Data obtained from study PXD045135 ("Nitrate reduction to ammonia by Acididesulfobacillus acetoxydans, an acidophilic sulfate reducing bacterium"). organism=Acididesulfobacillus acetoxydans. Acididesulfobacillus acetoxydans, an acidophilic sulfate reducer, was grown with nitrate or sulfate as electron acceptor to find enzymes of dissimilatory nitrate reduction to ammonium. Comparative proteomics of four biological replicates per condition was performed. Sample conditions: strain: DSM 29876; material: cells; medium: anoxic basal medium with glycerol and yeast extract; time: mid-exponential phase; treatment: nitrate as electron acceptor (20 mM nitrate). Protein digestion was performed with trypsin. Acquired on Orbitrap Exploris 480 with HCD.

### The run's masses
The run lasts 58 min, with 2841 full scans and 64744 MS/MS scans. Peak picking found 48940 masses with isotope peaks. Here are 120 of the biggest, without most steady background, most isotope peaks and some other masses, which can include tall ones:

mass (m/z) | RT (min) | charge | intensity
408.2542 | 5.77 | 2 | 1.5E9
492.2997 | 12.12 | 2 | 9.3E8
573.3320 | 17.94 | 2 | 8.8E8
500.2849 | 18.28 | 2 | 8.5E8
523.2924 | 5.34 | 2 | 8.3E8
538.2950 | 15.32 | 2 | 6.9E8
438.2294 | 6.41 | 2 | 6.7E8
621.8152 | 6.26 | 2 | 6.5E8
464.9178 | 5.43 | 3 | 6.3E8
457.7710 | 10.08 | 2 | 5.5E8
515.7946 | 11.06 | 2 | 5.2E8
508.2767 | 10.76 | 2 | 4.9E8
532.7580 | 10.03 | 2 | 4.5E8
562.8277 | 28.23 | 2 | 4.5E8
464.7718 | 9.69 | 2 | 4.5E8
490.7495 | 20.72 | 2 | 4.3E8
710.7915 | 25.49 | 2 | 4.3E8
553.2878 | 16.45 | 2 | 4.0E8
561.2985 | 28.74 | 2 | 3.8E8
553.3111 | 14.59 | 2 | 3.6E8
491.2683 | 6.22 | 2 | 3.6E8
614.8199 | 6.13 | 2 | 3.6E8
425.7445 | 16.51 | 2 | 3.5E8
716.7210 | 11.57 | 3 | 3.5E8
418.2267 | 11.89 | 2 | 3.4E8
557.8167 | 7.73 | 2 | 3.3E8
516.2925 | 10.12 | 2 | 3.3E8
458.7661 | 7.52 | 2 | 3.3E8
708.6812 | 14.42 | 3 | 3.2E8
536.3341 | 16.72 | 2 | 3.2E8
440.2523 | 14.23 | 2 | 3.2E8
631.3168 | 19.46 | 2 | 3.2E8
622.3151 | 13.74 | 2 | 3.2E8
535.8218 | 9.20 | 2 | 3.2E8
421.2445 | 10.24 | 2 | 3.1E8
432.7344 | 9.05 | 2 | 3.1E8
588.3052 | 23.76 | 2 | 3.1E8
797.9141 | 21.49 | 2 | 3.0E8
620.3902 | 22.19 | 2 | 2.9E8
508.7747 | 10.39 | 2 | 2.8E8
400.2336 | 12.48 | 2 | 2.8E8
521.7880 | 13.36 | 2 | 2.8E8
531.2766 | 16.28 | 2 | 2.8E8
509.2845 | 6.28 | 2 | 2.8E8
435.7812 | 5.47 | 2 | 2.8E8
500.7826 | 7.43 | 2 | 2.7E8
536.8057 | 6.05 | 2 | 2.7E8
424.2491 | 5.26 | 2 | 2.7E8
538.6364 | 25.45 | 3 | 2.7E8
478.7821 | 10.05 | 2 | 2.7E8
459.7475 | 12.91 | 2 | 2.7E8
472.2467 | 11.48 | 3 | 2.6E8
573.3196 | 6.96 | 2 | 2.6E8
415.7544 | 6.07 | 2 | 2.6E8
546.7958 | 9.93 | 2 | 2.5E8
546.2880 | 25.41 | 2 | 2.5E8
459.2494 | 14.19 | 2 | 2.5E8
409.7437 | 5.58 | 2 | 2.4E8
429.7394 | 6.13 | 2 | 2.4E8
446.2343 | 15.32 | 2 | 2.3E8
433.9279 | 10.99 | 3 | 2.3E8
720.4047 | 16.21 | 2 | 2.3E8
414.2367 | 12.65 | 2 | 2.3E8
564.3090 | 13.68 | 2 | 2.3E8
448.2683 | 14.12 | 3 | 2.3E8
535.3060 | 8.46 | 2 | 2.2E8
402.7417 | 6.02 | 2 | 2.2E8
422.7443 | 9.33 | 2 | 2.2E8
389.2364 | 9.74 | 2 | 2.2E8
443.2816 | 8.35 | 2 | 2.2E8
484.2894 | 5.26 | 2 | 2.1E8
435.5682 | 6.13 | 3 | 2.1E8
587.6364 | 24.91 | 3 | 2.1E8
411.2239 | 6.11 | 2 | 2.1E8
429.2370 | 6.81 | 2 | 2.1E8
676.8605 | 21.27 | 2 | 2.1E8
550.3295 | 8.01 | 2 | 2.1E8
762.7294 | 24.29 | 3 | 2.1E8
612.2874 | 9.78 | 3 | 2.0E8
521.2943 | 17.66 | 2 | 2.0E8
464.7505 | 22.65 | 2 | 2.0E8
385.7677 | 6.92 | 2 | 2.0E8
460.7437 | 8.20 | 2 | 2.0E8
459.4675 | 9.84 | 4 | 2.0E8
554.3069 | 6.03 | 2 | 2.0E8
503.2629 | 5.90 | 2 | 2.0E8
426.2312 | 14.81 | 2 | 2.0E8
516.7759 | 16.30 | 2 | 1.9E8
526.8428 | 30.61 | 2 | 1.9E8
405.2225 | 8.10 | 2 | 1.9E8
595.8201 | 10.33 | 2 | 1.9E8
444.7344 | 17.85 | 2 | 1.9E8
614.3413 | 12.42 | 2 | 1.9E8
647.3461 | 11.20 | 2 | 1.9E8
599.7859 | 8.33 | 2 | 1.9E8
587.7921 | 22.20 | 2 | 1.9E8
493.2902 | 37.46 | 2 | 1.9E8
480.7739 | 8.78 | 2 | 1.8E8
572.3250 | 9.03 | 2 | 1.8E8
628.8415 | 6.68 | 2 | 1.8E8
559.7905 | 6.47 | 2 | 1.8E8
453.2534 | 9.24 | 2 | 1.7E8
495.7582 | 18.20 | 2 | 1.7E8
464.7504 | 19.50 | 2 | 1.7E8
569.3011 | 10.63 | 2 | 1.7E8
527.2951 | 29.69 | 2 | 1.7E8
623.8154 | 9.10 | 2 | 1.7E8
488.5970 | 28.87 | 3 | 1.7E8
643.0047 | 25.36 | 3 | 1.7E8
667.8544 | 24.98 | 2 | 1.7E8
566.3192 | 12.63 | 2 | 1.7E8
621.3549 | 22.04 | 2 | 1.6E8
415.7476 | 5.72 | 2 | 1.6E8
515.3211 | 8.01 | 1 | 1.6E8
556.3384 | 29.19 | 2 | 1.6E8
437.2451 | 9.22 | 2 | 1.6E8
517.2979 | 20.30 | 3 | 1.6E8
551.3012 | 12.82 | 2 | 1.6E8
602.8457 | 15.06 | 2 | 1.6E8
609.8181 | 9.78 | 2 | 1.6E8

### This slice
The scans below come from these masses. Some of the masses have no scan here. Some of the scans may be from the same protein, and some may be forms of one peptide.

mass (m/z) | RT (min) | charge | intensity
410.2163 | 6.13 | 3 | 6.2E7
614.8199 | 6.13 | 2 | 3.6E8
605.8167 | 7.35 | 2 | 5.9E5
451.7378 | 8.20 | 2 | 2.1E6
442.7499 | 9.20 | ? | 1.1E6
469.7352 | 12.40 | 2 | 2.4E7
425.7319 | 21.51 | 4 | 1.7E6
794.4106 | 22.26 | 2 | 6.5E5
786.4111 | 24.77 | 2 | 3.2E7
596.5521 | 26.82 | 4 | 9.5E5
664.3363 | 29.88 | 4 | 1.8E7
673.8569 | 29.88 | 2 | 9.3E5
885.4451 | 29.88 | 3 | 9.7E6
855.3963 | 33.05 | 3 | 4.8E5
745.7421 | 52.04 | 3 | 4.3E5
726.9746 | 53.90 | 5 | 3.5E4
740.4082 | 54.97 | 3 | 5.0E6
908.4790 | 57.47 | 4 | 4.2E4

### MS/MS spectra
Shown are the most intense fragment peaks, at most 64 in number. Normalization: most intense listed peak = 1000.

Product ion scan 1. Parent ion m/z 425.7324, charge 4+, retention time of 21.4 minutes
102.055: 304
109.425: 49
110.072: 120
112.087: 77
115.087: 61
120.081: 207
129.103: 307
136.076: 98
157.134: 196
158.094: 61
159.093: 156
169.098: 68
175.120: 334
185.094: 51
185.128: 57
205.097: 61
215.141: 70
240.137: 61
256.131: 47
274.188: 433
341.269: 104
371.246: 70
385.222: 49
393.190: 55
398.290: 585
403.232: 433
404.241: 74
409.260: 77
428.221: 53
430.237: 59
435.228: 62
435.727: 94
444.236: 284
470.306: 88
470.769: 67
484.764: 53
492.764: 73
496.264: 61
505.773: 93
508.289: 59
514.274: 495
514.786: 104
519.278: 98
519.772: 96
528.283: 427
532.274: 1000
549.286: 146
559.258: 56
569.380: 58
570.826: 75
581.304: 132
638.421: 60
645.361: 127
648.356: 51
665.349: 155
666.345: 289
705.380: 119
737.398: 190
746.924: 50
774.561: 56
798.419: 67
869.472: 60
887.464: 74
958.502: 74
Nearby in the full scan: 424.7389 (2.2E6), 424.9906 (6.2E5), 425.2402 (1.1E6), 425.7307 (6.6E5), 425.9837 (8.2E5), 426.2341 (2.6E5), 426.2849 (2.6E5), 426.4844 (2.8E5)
Peptide call: KEWDKLSPAIEEVR
Estimated confidence: high, 99%
Other contenders: none
Marked peaks: 175.120 (y1); 274.188 (y2); 403.232 (y3); 532.274 (y4); 645.361 (y5); 559.258 (b4); 887.464 (b7); 444.236 (b7++); 492.764 (b8++); 528.283 (b9++); 158.094 (y1-NH3); 385.222 (y3-H2O); 240.137 (b2-H2O); 435.228 (b7-H2O++); 435.727 (b7-NH3++); 519.278 (b9-H2O++); 519.772 (b9-NH3++); 157.134 (AI-CO internal); 169.098 (PA internal); 185.094 (SP internal); 185.128 (AI internal); 256.131 (SPA internal); 102.055 (imm E); 112.087 (imm R-NH3); 159.093 (imm W)

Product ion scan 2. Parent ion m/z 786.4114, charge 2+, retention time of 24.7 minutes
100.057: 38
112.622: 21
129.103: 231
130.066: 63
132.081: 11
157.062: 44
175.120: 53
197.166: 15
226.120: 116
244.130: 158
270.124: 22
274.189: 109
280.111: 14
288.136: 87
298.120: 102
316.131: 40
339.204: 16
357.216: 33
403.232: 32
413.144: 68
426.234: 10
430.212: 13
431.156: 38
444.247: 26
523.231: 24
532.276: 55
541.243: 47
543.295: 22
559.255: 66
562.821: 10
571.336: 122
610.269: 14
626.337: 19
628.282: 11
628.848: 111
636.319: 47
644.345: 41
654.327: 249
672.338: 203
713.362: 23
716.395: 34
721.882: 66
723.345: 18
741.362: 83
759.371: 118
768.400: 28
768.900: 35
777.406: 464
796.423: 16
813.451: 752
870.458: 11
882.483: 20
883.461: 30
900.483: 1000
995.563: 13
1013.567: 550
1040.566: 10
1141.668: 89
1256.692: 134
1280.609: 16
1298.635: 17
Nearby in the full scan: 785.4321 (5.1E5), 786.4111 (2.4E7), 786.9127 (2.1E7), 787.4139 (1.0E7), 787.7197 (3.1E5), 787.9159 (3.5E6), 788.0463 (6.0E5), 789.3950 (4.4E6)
Against scan 1, the neutral mass is about 128.09 Da lighter. Recurring here: that scan's y1, y2, y3 and y4. Shifted by that mass: that scan's b4 to 431.156 (b3 here), b7 to 759.371 (b6 here).
Peptide call: EWDKLSPAIEEVR
Estimated confidence: high, 99%
Other contenders: none
Marked peaks: 175.120 (y1); 274.189 (y2); 403.232 (y3); 532.276 (y4); 716.395 (y6); 813.451 (y7); 900.483 (y8); 1013.567 (y9); 1141.668 (y10); 571.336 (y10++); 1256.692 (y11); 628.848 (y11++); 721.882 (y12++); 316.131 (b2); 431.156 (b3); 559.255 (b4); 672.338 (b5); 759.371 (b6); 1298.635 (b11); 796.423 (y7-NH3); 883.461 (y8-NH3); 995.563 (y9-H2O); 562.821 (y10-NH3++); 298.120 (b2-H2O); 413.144 (b3-H2O); 541.243 (b4-H2O); 654.327 (b5-H2O); 741.362 (b6-H2O); 288.136 (a2); 644.345 (a5); 777.406 (parent-H2O++); 244.130 (DK internal); 357.216 (DKL internal); 430.212 (WDK internal); 444.247 (DKLS internal); 543.295 (WDKL internal)

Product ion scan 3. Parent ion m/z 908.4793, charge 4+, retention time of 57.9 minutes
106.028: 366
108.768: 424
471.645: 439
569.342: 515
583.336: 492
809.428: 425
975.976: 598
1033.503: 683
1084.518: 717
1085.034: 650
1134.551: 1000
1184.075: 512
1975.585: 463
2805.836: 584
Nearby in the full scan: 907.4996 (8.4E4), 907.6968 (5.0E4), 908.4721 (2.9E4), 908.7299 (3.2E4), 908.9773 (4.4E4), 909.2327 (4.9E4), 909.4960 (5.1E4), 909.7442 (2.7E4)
Peptide call: KVITDHSTIGIVVTTDGSITDIPREAYLDSEER
Estimated confidence: low, 60%
Other contenders: none
Marked peaks: 975.976 (y17++); 1033.503 (y18++); 1134.551 (y20++); 1184.075 (y21++); 583.336 (b11++)

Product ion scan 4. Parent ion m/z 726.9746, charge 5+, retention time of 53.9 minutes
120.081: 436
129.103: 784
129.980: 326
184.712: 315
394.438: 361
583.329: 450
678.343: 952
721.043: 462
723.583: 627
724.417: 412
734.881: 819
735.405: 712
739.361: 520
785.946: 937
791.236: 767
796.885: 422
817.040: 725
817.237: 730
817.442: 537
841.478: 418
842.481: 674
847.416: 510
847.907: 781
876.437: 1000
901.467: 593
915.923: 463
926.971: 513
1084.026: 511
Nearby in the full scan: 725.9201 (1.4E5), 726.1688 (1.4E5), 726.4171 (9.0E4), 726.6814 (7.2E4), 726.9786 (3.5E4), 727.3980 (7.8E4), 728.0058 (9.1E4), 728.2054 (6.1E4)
Peptide call: KVITDHSTIGIVVTTDGSITDIPREAYLDSEER
Estimated confidence: low, 60%
Other contenders: none
Marked peaks: 739.361 (y12++); 796.885 (y13++); 847.416 (y14++); 1084.026 (y19++); 583.329 (b11++); 724.417 (b14-NH3++); 723.583 (parent-NH3^5)

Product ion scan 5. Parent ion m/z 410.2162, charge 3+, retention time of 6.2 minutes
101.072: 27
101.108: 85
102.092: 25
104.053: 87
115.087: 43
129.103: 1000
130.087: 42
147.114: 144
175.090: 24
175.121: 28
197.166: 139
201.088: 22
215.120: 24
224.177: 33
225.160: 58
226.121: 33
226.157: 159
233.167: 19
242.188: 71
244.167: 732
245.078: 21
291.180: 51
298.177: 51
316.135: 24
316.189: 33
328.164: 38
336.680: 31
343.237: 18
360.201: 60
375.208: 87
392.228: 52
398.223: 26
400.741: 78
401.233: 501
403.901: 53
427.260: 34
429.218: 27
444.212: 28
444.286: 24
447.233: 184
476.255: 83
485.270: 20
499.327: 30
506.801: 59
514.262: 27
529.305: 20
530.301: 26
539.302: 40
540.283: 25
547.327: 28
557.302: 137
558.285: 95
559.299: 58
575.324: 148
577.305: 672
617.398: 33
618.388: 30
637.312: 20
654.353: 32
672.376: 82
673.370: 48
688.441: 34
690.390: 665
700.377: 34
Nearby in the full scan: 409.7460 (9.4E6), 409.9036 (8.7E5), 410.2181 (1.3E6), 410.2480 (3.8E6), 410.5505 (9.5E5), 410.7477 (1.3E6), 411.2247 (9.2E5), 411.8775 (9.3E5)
Peptide call: AKDELPQSGAGR
Estimated confidence: fairly high, 90%
Other contenders: none
Marked peaks: 175.121 (y1); 360.201 (y4); 447.233 (y5); 336.680 (y7++); 444.212 (b4); 557.302 (b5); 654.353 (b6); 215.120 (y2-NH3); 429.218 (y5-H2O); 328.164 (y7-NH3++); 637.312 (b6-NH3); 529.305 (a5); 101.072 (imm Q); 101.108 (imm K)
Looks chimeric with: KLTTMPK, 2+, precursor 409.75. Ions: 147.114 (y1); 242.188 (b2); 244.167 (y2); 343.237 (b3); 375.208 (y3); 444.286 (b4); 476.255 (y4); 575.324 (b5); 577.305 (y5); 690.390 (y6)

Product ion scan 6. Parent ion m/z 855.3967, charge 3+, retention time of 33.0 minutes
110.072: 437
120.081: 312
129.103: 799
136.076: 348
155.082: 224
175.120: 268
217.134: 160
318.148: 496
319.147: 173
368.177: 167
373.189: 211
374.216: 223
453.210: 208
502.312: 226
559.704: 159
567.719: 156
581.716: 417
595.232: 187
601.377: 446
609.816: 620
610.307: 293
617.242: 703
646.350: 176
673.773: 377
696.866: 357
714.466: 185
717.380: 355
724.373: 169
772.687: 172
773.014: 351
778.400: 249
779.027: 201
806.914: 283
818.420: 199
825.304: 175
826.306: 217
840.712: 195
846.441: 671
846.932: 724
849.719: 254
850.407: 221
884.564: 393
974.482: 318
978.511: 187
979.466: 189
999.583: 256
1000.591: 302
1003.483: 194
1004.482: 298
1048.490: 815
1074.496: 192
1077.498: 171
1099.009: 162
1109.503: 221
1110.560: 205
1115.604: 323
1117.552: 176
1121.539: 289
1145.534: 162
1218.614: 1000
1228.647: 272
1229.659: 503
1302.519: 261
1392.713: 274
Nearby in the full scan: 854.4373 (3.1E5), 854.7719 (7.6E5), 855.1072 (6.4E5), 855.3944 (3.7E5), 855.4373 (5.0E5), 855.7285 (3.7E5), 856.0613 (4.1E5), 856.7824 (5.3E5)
Peptide call: MVHTPWNEEAIPFQEAAEIGTR, carrying a calcium ion in place of two protons (+37.947 Da) at an undetermined site
Estimated confidence: fairly high, 90%
Other contenders: none
Marked peaks: 175.120 (y1); 646.350 (y6); 717.380 (y7); 846.441 (y8); 974.482 (y9); 1121.539 (y10); 1218.614 (y11); 609.816 (y11++); 1048.490 (y18++); 1099.009 (y19++); 368.177 (b3); 581.716 (b9++); 617.242 (b10++); 673.773 (b11++); 849.719 (parent-NH3+++); 373.189 (PFQ internal); 110.072 (imm H); 120.081 (imm F)

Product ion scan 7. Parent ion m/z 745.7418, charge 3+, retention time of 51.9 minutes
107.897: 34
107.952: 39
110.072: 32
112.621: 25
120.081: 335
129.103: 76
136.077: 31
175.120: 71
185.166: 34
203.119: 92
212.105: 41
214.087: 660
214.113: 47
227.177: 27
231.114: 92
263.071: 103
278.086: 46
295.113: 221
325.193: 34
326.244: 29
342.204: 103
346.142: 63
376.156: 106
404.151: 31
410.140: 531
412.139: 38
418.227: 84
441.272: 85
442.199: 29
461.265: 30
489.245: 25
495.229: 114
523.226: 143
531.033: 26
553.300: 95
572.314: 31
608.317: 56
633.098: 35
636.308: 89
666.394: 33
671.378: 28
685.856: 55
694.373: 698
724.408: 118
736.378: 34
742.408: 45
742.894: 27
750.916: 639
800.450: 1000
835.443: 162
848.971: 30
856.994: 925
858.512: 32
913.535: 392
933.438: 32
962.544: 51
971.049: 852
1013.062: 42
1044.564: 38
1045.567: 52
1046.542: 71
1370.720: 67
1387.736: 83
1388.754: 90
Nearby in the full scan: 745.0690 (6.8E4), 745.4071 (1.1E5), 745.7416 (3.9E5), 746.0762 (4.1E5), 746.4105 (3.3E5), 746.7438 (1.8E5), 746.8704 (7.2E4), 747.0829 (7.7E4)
Peptide call: FM[Oxidation]DLLVLPNILDVFERER
Estimated confidence: high, 99%
Other contenders: none
Marked peaks: 175.120 (y1); 736.378 (y5); 835.443 (y6); 418.227 (y6++); 1387.736 (y11); 694.373 (y11++); 750.916 (y12++); 800.450 (y13++); 856.994 (y14++); 913.535 (y15++); 971.049 (y16++); 1044.564 (y17++); 295.113 (b2); 410.140 (b3); 523.226 (b4); 636.308 (b5); 933.438 (y7-NH3); 1370.720 (y11-NH3); 685.856 (y11-NH3++); 742.408 (y12-NH3++); 962.544 (y16-NH3++); 231.114 (b2-CH4SO); 346.142 (b3-CH4SO); 572.314 (b5-CH4SO); 671.378 (b6-CH4SO); 495.229 (a4); 608.317 (a5); 724.408 (parent-CH4SO+++); 212.105 (PN internal); 227.177 (LL internal); 263.071 (M[Oxidation]D internal); 326.244 (LLV internal); 342.204 (DLL internal); 376.156 (M[Oxidation]DL internal); 441.272 (DLLV internal); 553.300 (PNILD internal); 120.081 (imm F)

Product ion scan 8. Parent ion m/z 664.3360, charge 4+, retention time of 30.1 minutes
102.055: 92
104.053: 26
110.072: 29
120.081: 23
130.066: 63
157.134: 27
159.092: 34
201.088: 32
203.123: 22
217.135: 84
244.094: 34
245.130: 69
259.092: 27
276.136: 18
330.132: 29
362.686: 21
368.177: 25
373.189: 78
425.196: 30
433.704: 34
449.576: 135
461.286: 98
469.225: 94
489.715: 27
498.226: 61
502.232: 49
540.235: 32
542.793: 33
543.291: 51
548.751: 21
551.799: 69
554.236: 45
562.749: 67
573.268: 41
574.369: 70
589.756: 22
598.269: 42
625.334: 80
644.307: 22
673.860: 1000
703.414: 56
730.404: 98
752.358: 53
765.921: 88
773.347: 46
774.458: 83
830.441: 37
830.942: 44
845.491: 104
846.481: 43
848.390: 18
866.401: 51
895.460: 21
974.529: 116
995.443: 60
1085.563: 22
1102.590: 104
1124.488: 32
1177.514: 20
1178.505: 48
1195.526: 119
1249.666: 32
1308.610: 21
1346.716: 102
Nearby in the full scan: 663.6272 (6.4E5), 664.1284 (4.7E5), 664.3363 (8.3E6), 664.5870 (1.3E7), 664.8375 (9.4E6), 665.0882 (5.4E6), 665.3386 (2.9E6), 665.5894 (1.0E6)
Peptide call: MVHTPWNEEAIPFQEAAEIGTRK
Estimated confidence: high, 99%
Other contenders: none
Marked peaks: 461.286 (y4); 574.369 (y5); 703.414 (y6); 774.458 (y7); 845.491 (y8); 974.529 (y9); 1102.590 (y10); 551.799 (y10++); 1249.666 (y11); 625.334 (y11++); 1346.716 (y12); 673.860 (y12++); 449.576 (y12+++); 730.404 (y13++); 765.921 (y14++); 830.441 (y15++); 368.177 (b3); 469.225 (b4); 752.358 (b6); 866.401 (b7); 433.704 (b7++); 995.443 (b8); 498.226 (b8++); 1124.488 (b9); 562.749 (b9++); 1195.526 (b10); 598.269 (b10++); 1308.610 (b11); 1085.563 (y10-NH3); 542.793 (y10-H2O++); 543.291 (y10-NH3++); 848.390 (b7-H2O); 425.196 (b7-NH3++); 489.715 (b8-NH3++); 554.236 (b9-NH3++); 1177.514 (b10-H2O); 1178.505 (b10-NH3); 589.756 (b10-NH3++); 203.123 (a2); 201.088 (EA internal); 217.135 (PF-CO internal); 244.094 (NE internal); 245.130 (PF internal); 259.092 (EE internal); 276.136 (FQ internal); 330.132 (EEA internal); 373.189 (PFQ internal); 502.232 (PFQE internal); 573.268 (PFQEA internal); 644.307 (PFQEAA internal); 102.055 (imm E); 104.053 (imm M); 110.072 (imm H); 120.081 (imm F); 159.092 (imm W); 830.942 (y15++ iso1)

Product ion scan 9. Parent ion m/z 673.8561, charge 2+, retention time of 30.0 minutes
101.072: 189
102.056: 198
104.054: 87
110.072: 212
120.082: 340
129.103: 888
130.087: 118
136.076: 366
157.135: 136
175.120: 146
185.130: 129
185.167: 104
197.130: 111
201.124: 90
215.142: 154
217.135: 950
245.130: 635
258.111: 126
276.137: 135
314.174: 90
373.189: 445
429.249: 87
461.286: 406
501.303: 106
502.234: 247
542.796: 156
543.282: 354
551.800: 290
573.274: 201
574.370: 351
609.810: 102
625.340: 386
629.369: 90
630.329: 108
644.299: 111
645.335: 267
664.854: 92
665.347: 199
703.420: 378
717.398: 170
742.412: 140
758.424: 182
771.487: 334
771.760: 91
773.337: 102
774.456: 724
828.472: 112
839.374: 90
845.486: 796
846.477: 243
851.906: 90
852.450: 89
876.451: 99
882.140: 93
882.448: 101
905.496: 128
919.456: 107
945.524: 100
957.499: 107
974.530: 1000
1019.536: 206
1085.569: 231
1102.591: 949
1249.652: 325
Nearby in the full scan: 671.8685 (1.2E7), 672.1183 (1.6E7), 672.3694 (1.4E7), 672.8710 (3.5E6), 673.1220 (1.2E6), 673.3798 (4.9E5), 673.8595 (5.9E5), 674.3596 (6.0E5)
Against scan 8, the neutral mass is about 1307.62 Da lighter. The two peak together, so the shorter may have broken off the longer in the ion source. Recurring here: scan 8's y6, y7, y8, y9, y10, y10++, y11 and y11++.
Peptide call: PFQEAAEIGTRK
Estimated confidence: fairly high, 90%
Other contenders: none
Marked peaks: 461.286 (y4); 574.370 (y5); 703.420 (y6); 774.456 (y7); 845.486 (y8); 974.530 (y9); 1102.591 (y10); 551.800 (y10++); 1249.652 (y11); 625.340 (y11++); 245.130 (b2); 373.189 (b3); 502.234 (b4); 573.274 (b5); 644.299 (b6); 773.337 (b7); 129.103 (y1-H2O); 130.087 (y1-NH3); 828.472 (y8-NH3); 957.499 (y9-NH3); 1085.569 (y10-NH3); 542.796 (y10-H2O++); 543.282 (y10-NH3++); 217.135 (a2); 664.854 (parent-H2O++); 665.347 (parent-NH3++); 258.111 (QE internal); 276.137 (FQ internal); 314.174 (AEI internal); 101.072 (imm Q); 102.056 (imm E); 120.082 (imm F)

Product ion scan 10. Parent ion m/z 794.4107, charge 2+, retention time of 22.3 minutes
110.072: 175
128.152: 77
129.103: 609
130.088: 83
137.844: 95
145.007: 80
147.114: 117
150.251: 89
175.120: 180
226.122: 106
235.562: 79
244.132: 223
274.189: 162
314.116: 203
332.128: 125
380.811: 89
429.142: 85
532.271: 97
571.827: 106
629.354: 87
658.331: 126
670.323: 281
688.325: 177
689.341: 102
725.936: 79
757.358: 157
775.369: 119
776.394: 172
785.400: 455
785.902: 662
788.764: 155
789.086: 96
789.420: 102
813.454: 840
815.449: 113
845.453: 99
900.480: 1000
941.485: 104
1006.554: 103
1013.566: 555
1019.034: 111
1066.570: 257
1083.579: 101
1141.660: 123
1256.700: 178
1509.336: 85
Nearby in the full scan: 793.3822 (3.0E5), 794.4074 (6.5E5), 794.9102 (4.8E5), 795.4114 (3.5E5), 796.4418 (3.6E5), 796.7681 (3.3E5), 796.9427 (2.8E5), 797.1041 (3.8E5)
Compared with scan 2, this peptide measures about 16.00 Da heavier. Shared peaks include that scan's y1, y2, y4, y7, y8, y9, y10 and y11. Moved by the same mass: that scan's b2 to 332.128, b5 to 688.325, b6 to 775.369.
Peptide call: EW[Oxidation]DKLSPAIEEVR
Estimated confidence: medium, 75%
Other contenders: none
Marked peaks: 175.120 (y1); 274.189 (y2); 532.271 (y4); 813.454 (y7); 900.480 (y8); 1013.566 (y9); 1141.660 (y10); 1256.700 (y11); 332.128 (b2); 688.325 (b5); 775.369 (b6); 314.116 (b2-H2O); 429.142 (b3-H2O); 670.323 (b5-H2O); 757.358 (b6-H2O); 785.400 (parent-H2O++); 785.902 (parent-NH3++); 244.132 (DK internal)

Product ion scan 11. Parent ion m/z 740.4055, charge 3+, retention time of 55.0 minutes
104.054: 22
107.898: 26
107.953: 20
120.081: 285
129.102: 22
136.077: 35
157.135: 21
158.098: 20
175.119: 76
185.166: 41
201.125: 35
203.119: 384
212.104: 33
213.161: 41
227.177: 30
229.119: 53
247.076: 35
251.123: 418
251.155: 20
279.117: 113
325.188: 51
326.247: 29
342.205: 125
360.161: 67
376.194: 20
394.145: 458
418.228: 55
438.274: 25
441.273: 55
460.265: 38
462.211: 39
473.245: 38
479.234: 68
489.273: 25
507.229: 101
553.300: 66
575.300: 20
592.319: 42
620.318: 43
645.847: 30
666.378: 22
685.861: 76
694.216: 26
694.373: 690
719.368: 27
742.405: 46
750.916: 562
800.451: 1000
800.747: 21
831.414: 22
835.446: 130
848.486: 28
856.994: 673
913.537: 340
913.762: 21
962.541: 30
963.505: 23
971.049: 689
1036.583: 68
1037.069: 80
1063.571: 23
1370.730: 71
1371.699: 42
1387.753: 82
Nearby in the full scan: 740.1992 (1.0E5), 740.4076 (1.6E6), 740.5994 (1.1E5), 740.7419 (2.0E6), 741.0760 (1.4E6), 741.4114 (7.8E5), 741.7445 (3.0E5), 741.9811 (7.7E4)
Relative to scan 7, this peptide measures about 16.01 Da lighter. Recurring here: scan 7's y6++, y11, y11++, y12++, y13++, y14++, y15++ and y16++. Moved by the same mass: scan 7's b4 to 507.229.
Peptide call: FMDLLVLPNILDVFERER
Estimated confidence: high, 99%
Other contenders: none
Marked peaks: 175.119 (y1); 460.265 (y3); 835.446 (y6); 418.228 (y6++); 645.847 (y10++); 1387.753 (y11); 694.373 (y11++); 750.916 (y12++); 800.451 (y13++); 856.994 (y14++); 913.537 (y15++); 971.049 (y16++); 279.117 (b2); 394.145 (b3); 507.229 (b4); 620.318 (b5); 685.861 (y11-NH3++); 742.405 (y12-NH3++); 848.486 (y14-NH3++); 962.541 (y16-NH3++); 251.123 (a2); 479.234 (a4); 592.319 (a5); 185.166 (LV-CO internal); 201.125 (DL-CO internal); 212.104 (PN internal); 213.161 (LV internal); 227.177 (LL internal); 229.119 (DL internal); 247.076 (MD internal); 325.188 (LPN internal); 326.247 (LLV internal); 342.205 (DLL internal); 360.161 (MDL internal); 438.274 (LPNI internal); 441.273 (DLLV internal); 473.245 (MDLL internal); 553.300 (PNILD internal); 104.054 (imm M); 120.081 (imm F)

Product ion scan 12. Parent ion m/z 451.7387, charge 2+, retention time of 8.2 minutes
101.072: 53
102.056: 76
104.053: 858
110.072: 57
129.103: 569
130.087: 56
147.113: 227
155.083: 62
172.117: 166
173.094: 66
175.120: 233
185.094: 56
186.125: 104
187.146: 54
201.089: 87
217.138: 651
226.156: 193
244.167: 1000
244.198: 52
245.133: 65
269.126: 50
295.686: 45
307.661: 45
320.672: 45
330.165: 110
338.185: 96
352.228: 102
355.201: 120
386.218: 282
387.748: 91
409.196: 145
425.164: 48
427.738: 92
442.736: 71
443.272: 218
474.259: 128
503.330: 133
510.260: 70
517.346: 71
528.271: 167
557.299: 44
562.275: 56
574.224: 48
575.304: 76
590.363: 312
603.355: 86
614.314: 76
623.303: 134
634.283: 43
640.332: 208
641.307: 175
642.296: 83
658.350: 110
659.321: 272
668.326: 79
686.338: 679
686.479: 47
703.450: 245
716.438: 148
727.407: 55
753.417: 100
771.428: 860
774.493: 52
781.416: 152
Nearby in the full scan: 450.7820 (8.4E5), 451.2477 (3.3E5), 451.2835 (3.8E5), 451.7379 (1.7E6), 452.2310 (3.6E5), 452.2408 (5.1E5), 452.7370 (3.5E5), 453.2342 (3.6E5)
Peptide call: MIT[Dehydrated]TTEPK
Estimated confidence: medium, 65%
Other contenders: MITT[Dehydrated]TEPK, very low, 20%
Marked peaks, taking the likeliest candidate: 147.113 (y1); 244.167 (y2); 474.259 (y4); 575.304 (y5); 658.350 (y6); 771.428 (y7); 386.218 (y7++); 245.133 (b2); 129.103 (y1-H2O); 130.087 (y1-NH3); 226.156 (y2-H2O); 355.201 (y3-H2O); 557.299 (y5-H2O); 640.332 (y6-H2O); 320.672 (y6-H2O++); 753.417 (y7-H2O); 217.138 (a2); 442.736 (parent-H2O++); 185.094 (T[Dehydrated]T internal); 102.056 (imm E); 104.053 (imm M)

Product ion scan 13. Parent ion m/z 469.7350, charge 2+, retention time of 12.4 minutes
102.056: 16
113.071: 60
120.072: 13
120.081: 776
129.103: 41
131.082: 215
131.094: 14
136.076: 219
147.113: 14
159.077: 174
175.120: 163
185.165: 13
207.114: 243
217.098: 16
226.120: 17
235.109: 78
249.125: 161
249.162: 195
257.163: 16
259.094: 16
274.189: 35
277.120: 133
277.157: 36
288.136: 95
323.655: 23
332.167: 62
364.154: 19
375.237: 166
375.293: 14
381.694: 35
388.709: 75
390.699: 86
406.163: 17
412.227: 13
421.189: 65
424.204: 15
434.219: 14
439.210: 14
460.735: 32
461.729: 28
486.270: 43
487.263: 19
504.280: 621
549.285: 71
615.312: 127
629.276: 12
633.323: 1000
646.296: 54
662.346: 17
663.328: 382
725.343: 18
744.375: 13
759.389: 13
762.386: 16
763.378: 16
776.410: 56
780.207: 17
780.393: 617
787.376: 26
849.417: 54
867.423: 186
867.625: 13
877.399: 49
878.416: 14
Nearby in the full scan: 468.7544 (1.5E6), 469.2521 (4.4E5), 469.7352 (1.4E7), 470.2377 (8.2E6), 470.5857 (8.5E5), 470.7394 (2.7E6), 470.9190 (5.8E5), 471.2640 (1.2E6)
Peptide call: ASFEETVR
Estimated confidence: high, 99%
Other contenders: none
Marked peaks: 175.120 (y1); 274.189 (y2); 375.237 (y3); 504.280 (y4); 633.323 (y5); 780.393 (y6); 390.699 (y6++); 867.423 (y7); 434.219 (y7++); 159.077 (b2); 257.163 (y2-NH3); 486.270 (y4-H2O); 615.312 (y5-H2O); 762.386 (y6-H2O); 381.694 (y6-H2O++); 849.417 (y7-H2O); 288.136 (b3-H2O); 131.082 (a2); 207.114 (SF-CO internal); 217.098 (SF-H2O internal); 235.109 (SF internal); 249.125 (FE-CO internal); 259.094 (EE internal); 277.120 (FE internal); 364.154 (SFE internal); 406.163 (FEE internal); 102.056 (imm E); 120.081 (imm F)

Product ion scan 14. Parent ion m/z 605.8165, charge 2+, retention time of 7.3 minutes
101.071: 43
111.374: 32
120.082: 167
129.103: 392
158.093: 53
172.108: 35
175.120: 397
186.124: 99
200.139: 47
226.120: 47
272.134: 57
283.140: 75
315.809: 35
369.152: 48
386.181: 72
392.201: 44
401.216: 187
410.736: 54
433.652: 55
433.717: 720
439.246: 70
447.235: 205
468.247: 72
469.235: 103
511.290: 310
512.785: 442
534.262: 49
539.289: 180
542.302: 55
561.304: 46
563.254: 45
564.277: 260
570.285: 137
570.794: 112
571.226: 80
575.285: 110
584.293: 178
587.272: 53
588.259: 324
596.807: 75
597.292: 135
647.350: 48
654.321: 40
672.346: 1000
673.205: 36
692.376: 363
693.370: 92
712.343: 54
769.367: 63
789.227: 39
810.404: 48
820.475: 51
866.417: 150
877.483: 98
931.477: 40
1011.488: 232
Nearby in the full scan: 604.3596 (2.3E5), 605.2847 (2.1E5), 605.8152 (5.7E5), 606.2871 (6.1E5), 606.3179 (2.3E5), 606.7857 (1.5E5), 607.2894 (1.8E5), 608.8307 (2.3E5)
Peptide call: AKDE[Dehydrated]LPQSGAGR
Estimated confidence: low, 50%
Other contenders: AKD[Dehydrated]ELPQSGAGR, low, 40%
Marked peaks, taking the likeliest candidate: 175.120 (y1); 447.235 (y5); 575.285 (y6); 672.346 (y7); 1011.488 (y10); 570.285 (y11++); 200.139 (b2); 539.289 (b5); 158.093 (y1-NH3); 654.321 (y7-H2O); 511.290 (a5); 596.807 (parent-H2O++); 597.292 (parent-NH3++); 468.247 (KDE[Dehydrated]L internal); 101.071 (imm Q)

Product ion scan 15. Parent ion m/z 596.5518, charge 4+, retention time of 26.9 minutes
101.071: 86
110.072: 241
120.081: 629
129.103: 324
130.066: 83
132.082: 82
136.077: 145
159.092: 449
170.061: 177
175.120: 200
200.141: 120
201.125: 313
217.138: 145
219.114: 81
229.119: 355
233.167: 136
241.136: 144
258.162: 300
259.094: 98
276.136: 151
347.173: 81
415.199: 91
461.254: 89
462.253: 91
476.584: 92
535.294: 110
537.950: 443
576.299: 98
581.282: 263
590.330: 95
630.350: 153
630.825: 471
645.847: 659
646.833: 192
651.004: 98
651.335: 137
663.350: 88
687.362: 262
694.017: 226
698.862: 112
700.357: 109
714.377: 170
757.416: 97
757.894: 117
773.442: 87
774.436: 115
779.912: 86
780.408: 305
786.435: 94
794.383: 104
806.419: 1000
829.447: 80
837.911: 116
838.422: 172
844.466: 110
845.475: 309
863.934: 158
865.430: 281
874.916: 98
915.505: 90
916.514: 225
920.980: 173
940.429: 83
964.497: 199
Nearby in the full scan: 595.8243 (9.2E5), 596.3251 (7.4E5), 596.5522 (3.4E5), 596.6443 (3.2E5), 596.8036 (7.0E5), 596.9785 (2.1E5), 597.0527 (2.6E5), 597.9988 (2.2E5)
Peptide call: WVEELDPSHPVRASFEETVR
Estimated confidence: fairly high, 90%
Other contenders: none
Marked peaks: 175.120 (y1); 645.847 (y11++); 714.377 (y12++); 476.584 (y12+++); 757.894 (y13++); 806.419 (y14++); 537.950 (y14+++); 863.934 (y15++); 415.199 (b3); 258.162 (a2); 110.072 (imm H); 120.081 (imm F); 159.092 (imm W)
Looks chimeric with: GAFAAQALWQK, 2+, precursor 595.82. Ions: 276.136 (b3); 347.173 (b4); 461.254 (y3); 844.466 (y7); 915.505 (y8)

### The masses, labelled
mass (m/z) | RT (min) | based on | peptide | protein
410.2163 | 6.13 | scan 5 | AKDELPQSGAGR | Stage IV sporulation protein A (A0A8S0Y3G1)
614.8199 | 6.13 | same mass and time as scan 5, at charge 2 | AKDELPQSGAGR | Stage IV sporulation protein A (A0A8S0Y3G1)
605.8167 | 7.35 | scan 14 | AKDE[Dehydrated]LPQSGAGR (site uncertain) | Stage IV sporulation protein A (A0A8S0Y3G1)
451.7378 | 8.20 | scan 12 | MIT[Dehydrated]TTEPK (site uncertain) | Stage IV sporulation protein A (A0A8S0Y3G1)
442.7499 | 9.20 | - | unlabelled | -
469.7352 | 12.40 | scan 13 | ASFEETVR | Stage IV sporulation protein A (A0A8S0Y3G1)
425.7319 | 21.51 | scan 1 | KEWDKLSPAIEEVR | Stage IV sporulation protein A (A0A8S0Y3G1)
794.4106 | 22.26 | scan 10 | EW[Oxidation]DKLSPAIEEVR (uncertain) | Stage IV sporulation protein A (A0A8S0Y3G1), if the peptide is right
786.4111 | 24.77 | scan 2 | EWDKLSPAIEEVR | Stage IV sporulation protein A (A0A8S0Y3G1)
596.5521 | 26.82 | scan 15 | WVEELDPSHPVRASFEETVR | Stage IV sporulation protein A (A0A8S0Y3G1)
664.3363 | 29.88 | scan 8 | MVHTPWNEEAIPFQEAAEIGTRK | Stage IV sporulation protein A (A0A8S0Y3G1)
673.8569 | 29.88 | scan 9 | PFQEAAEIGTRK | Stage IV sporulation protein A (A0A8S0Y3G1)
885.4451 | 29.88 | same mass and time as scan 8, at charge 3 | MVHTPWNEEAIPFQEAAEIGTRK | Stage IV sporulation protein A (A0A8S0Y3G1)
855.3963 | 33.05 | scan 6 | MVHTPWNEEAIPFQEAAEIGTR plus a calcium ion in place of two protons (+37.947 Da), site not determined | Stage IV sporulation protein A (A0A8S0Y3G1)
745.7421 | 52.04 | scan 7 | FM[Oxidation]DLLVLPNILDVFERER | Stage IV sporulation protein A (A0A8S0Y3G1)
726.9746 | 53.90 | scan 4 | KVITDHSTIGIVVTTDGSITDIPREAYLDSEER (uncertain) | Stage IV sporulation protein A (A0A8S0Y3G1), if the peptide is right
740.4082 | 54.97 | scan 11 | FMDLLVLPNILDVFERER | Stage IV sporulation protein A (A0A8S0Y3G1)
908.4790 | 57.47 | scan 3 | KVITDHSTIGIVVTTDGSITDIPREAYLDSEER (uncertain) | Stage IV sporulation protein A (A0A8S0Y3G1), if the peptide is right

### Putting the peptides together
- Scans 1, 2, 5, 6, 7, 8, 9, 11, 12, 13, 14 and 15: 10 peptides of Stage IV sporulation protein A (DEACI_2607, A0A8S0Y3G1). These scans cover residues 37-74, 119-141, 250-269 and 350-363 of its 494 residues. Scans 3, 4 and 10 may belong here too.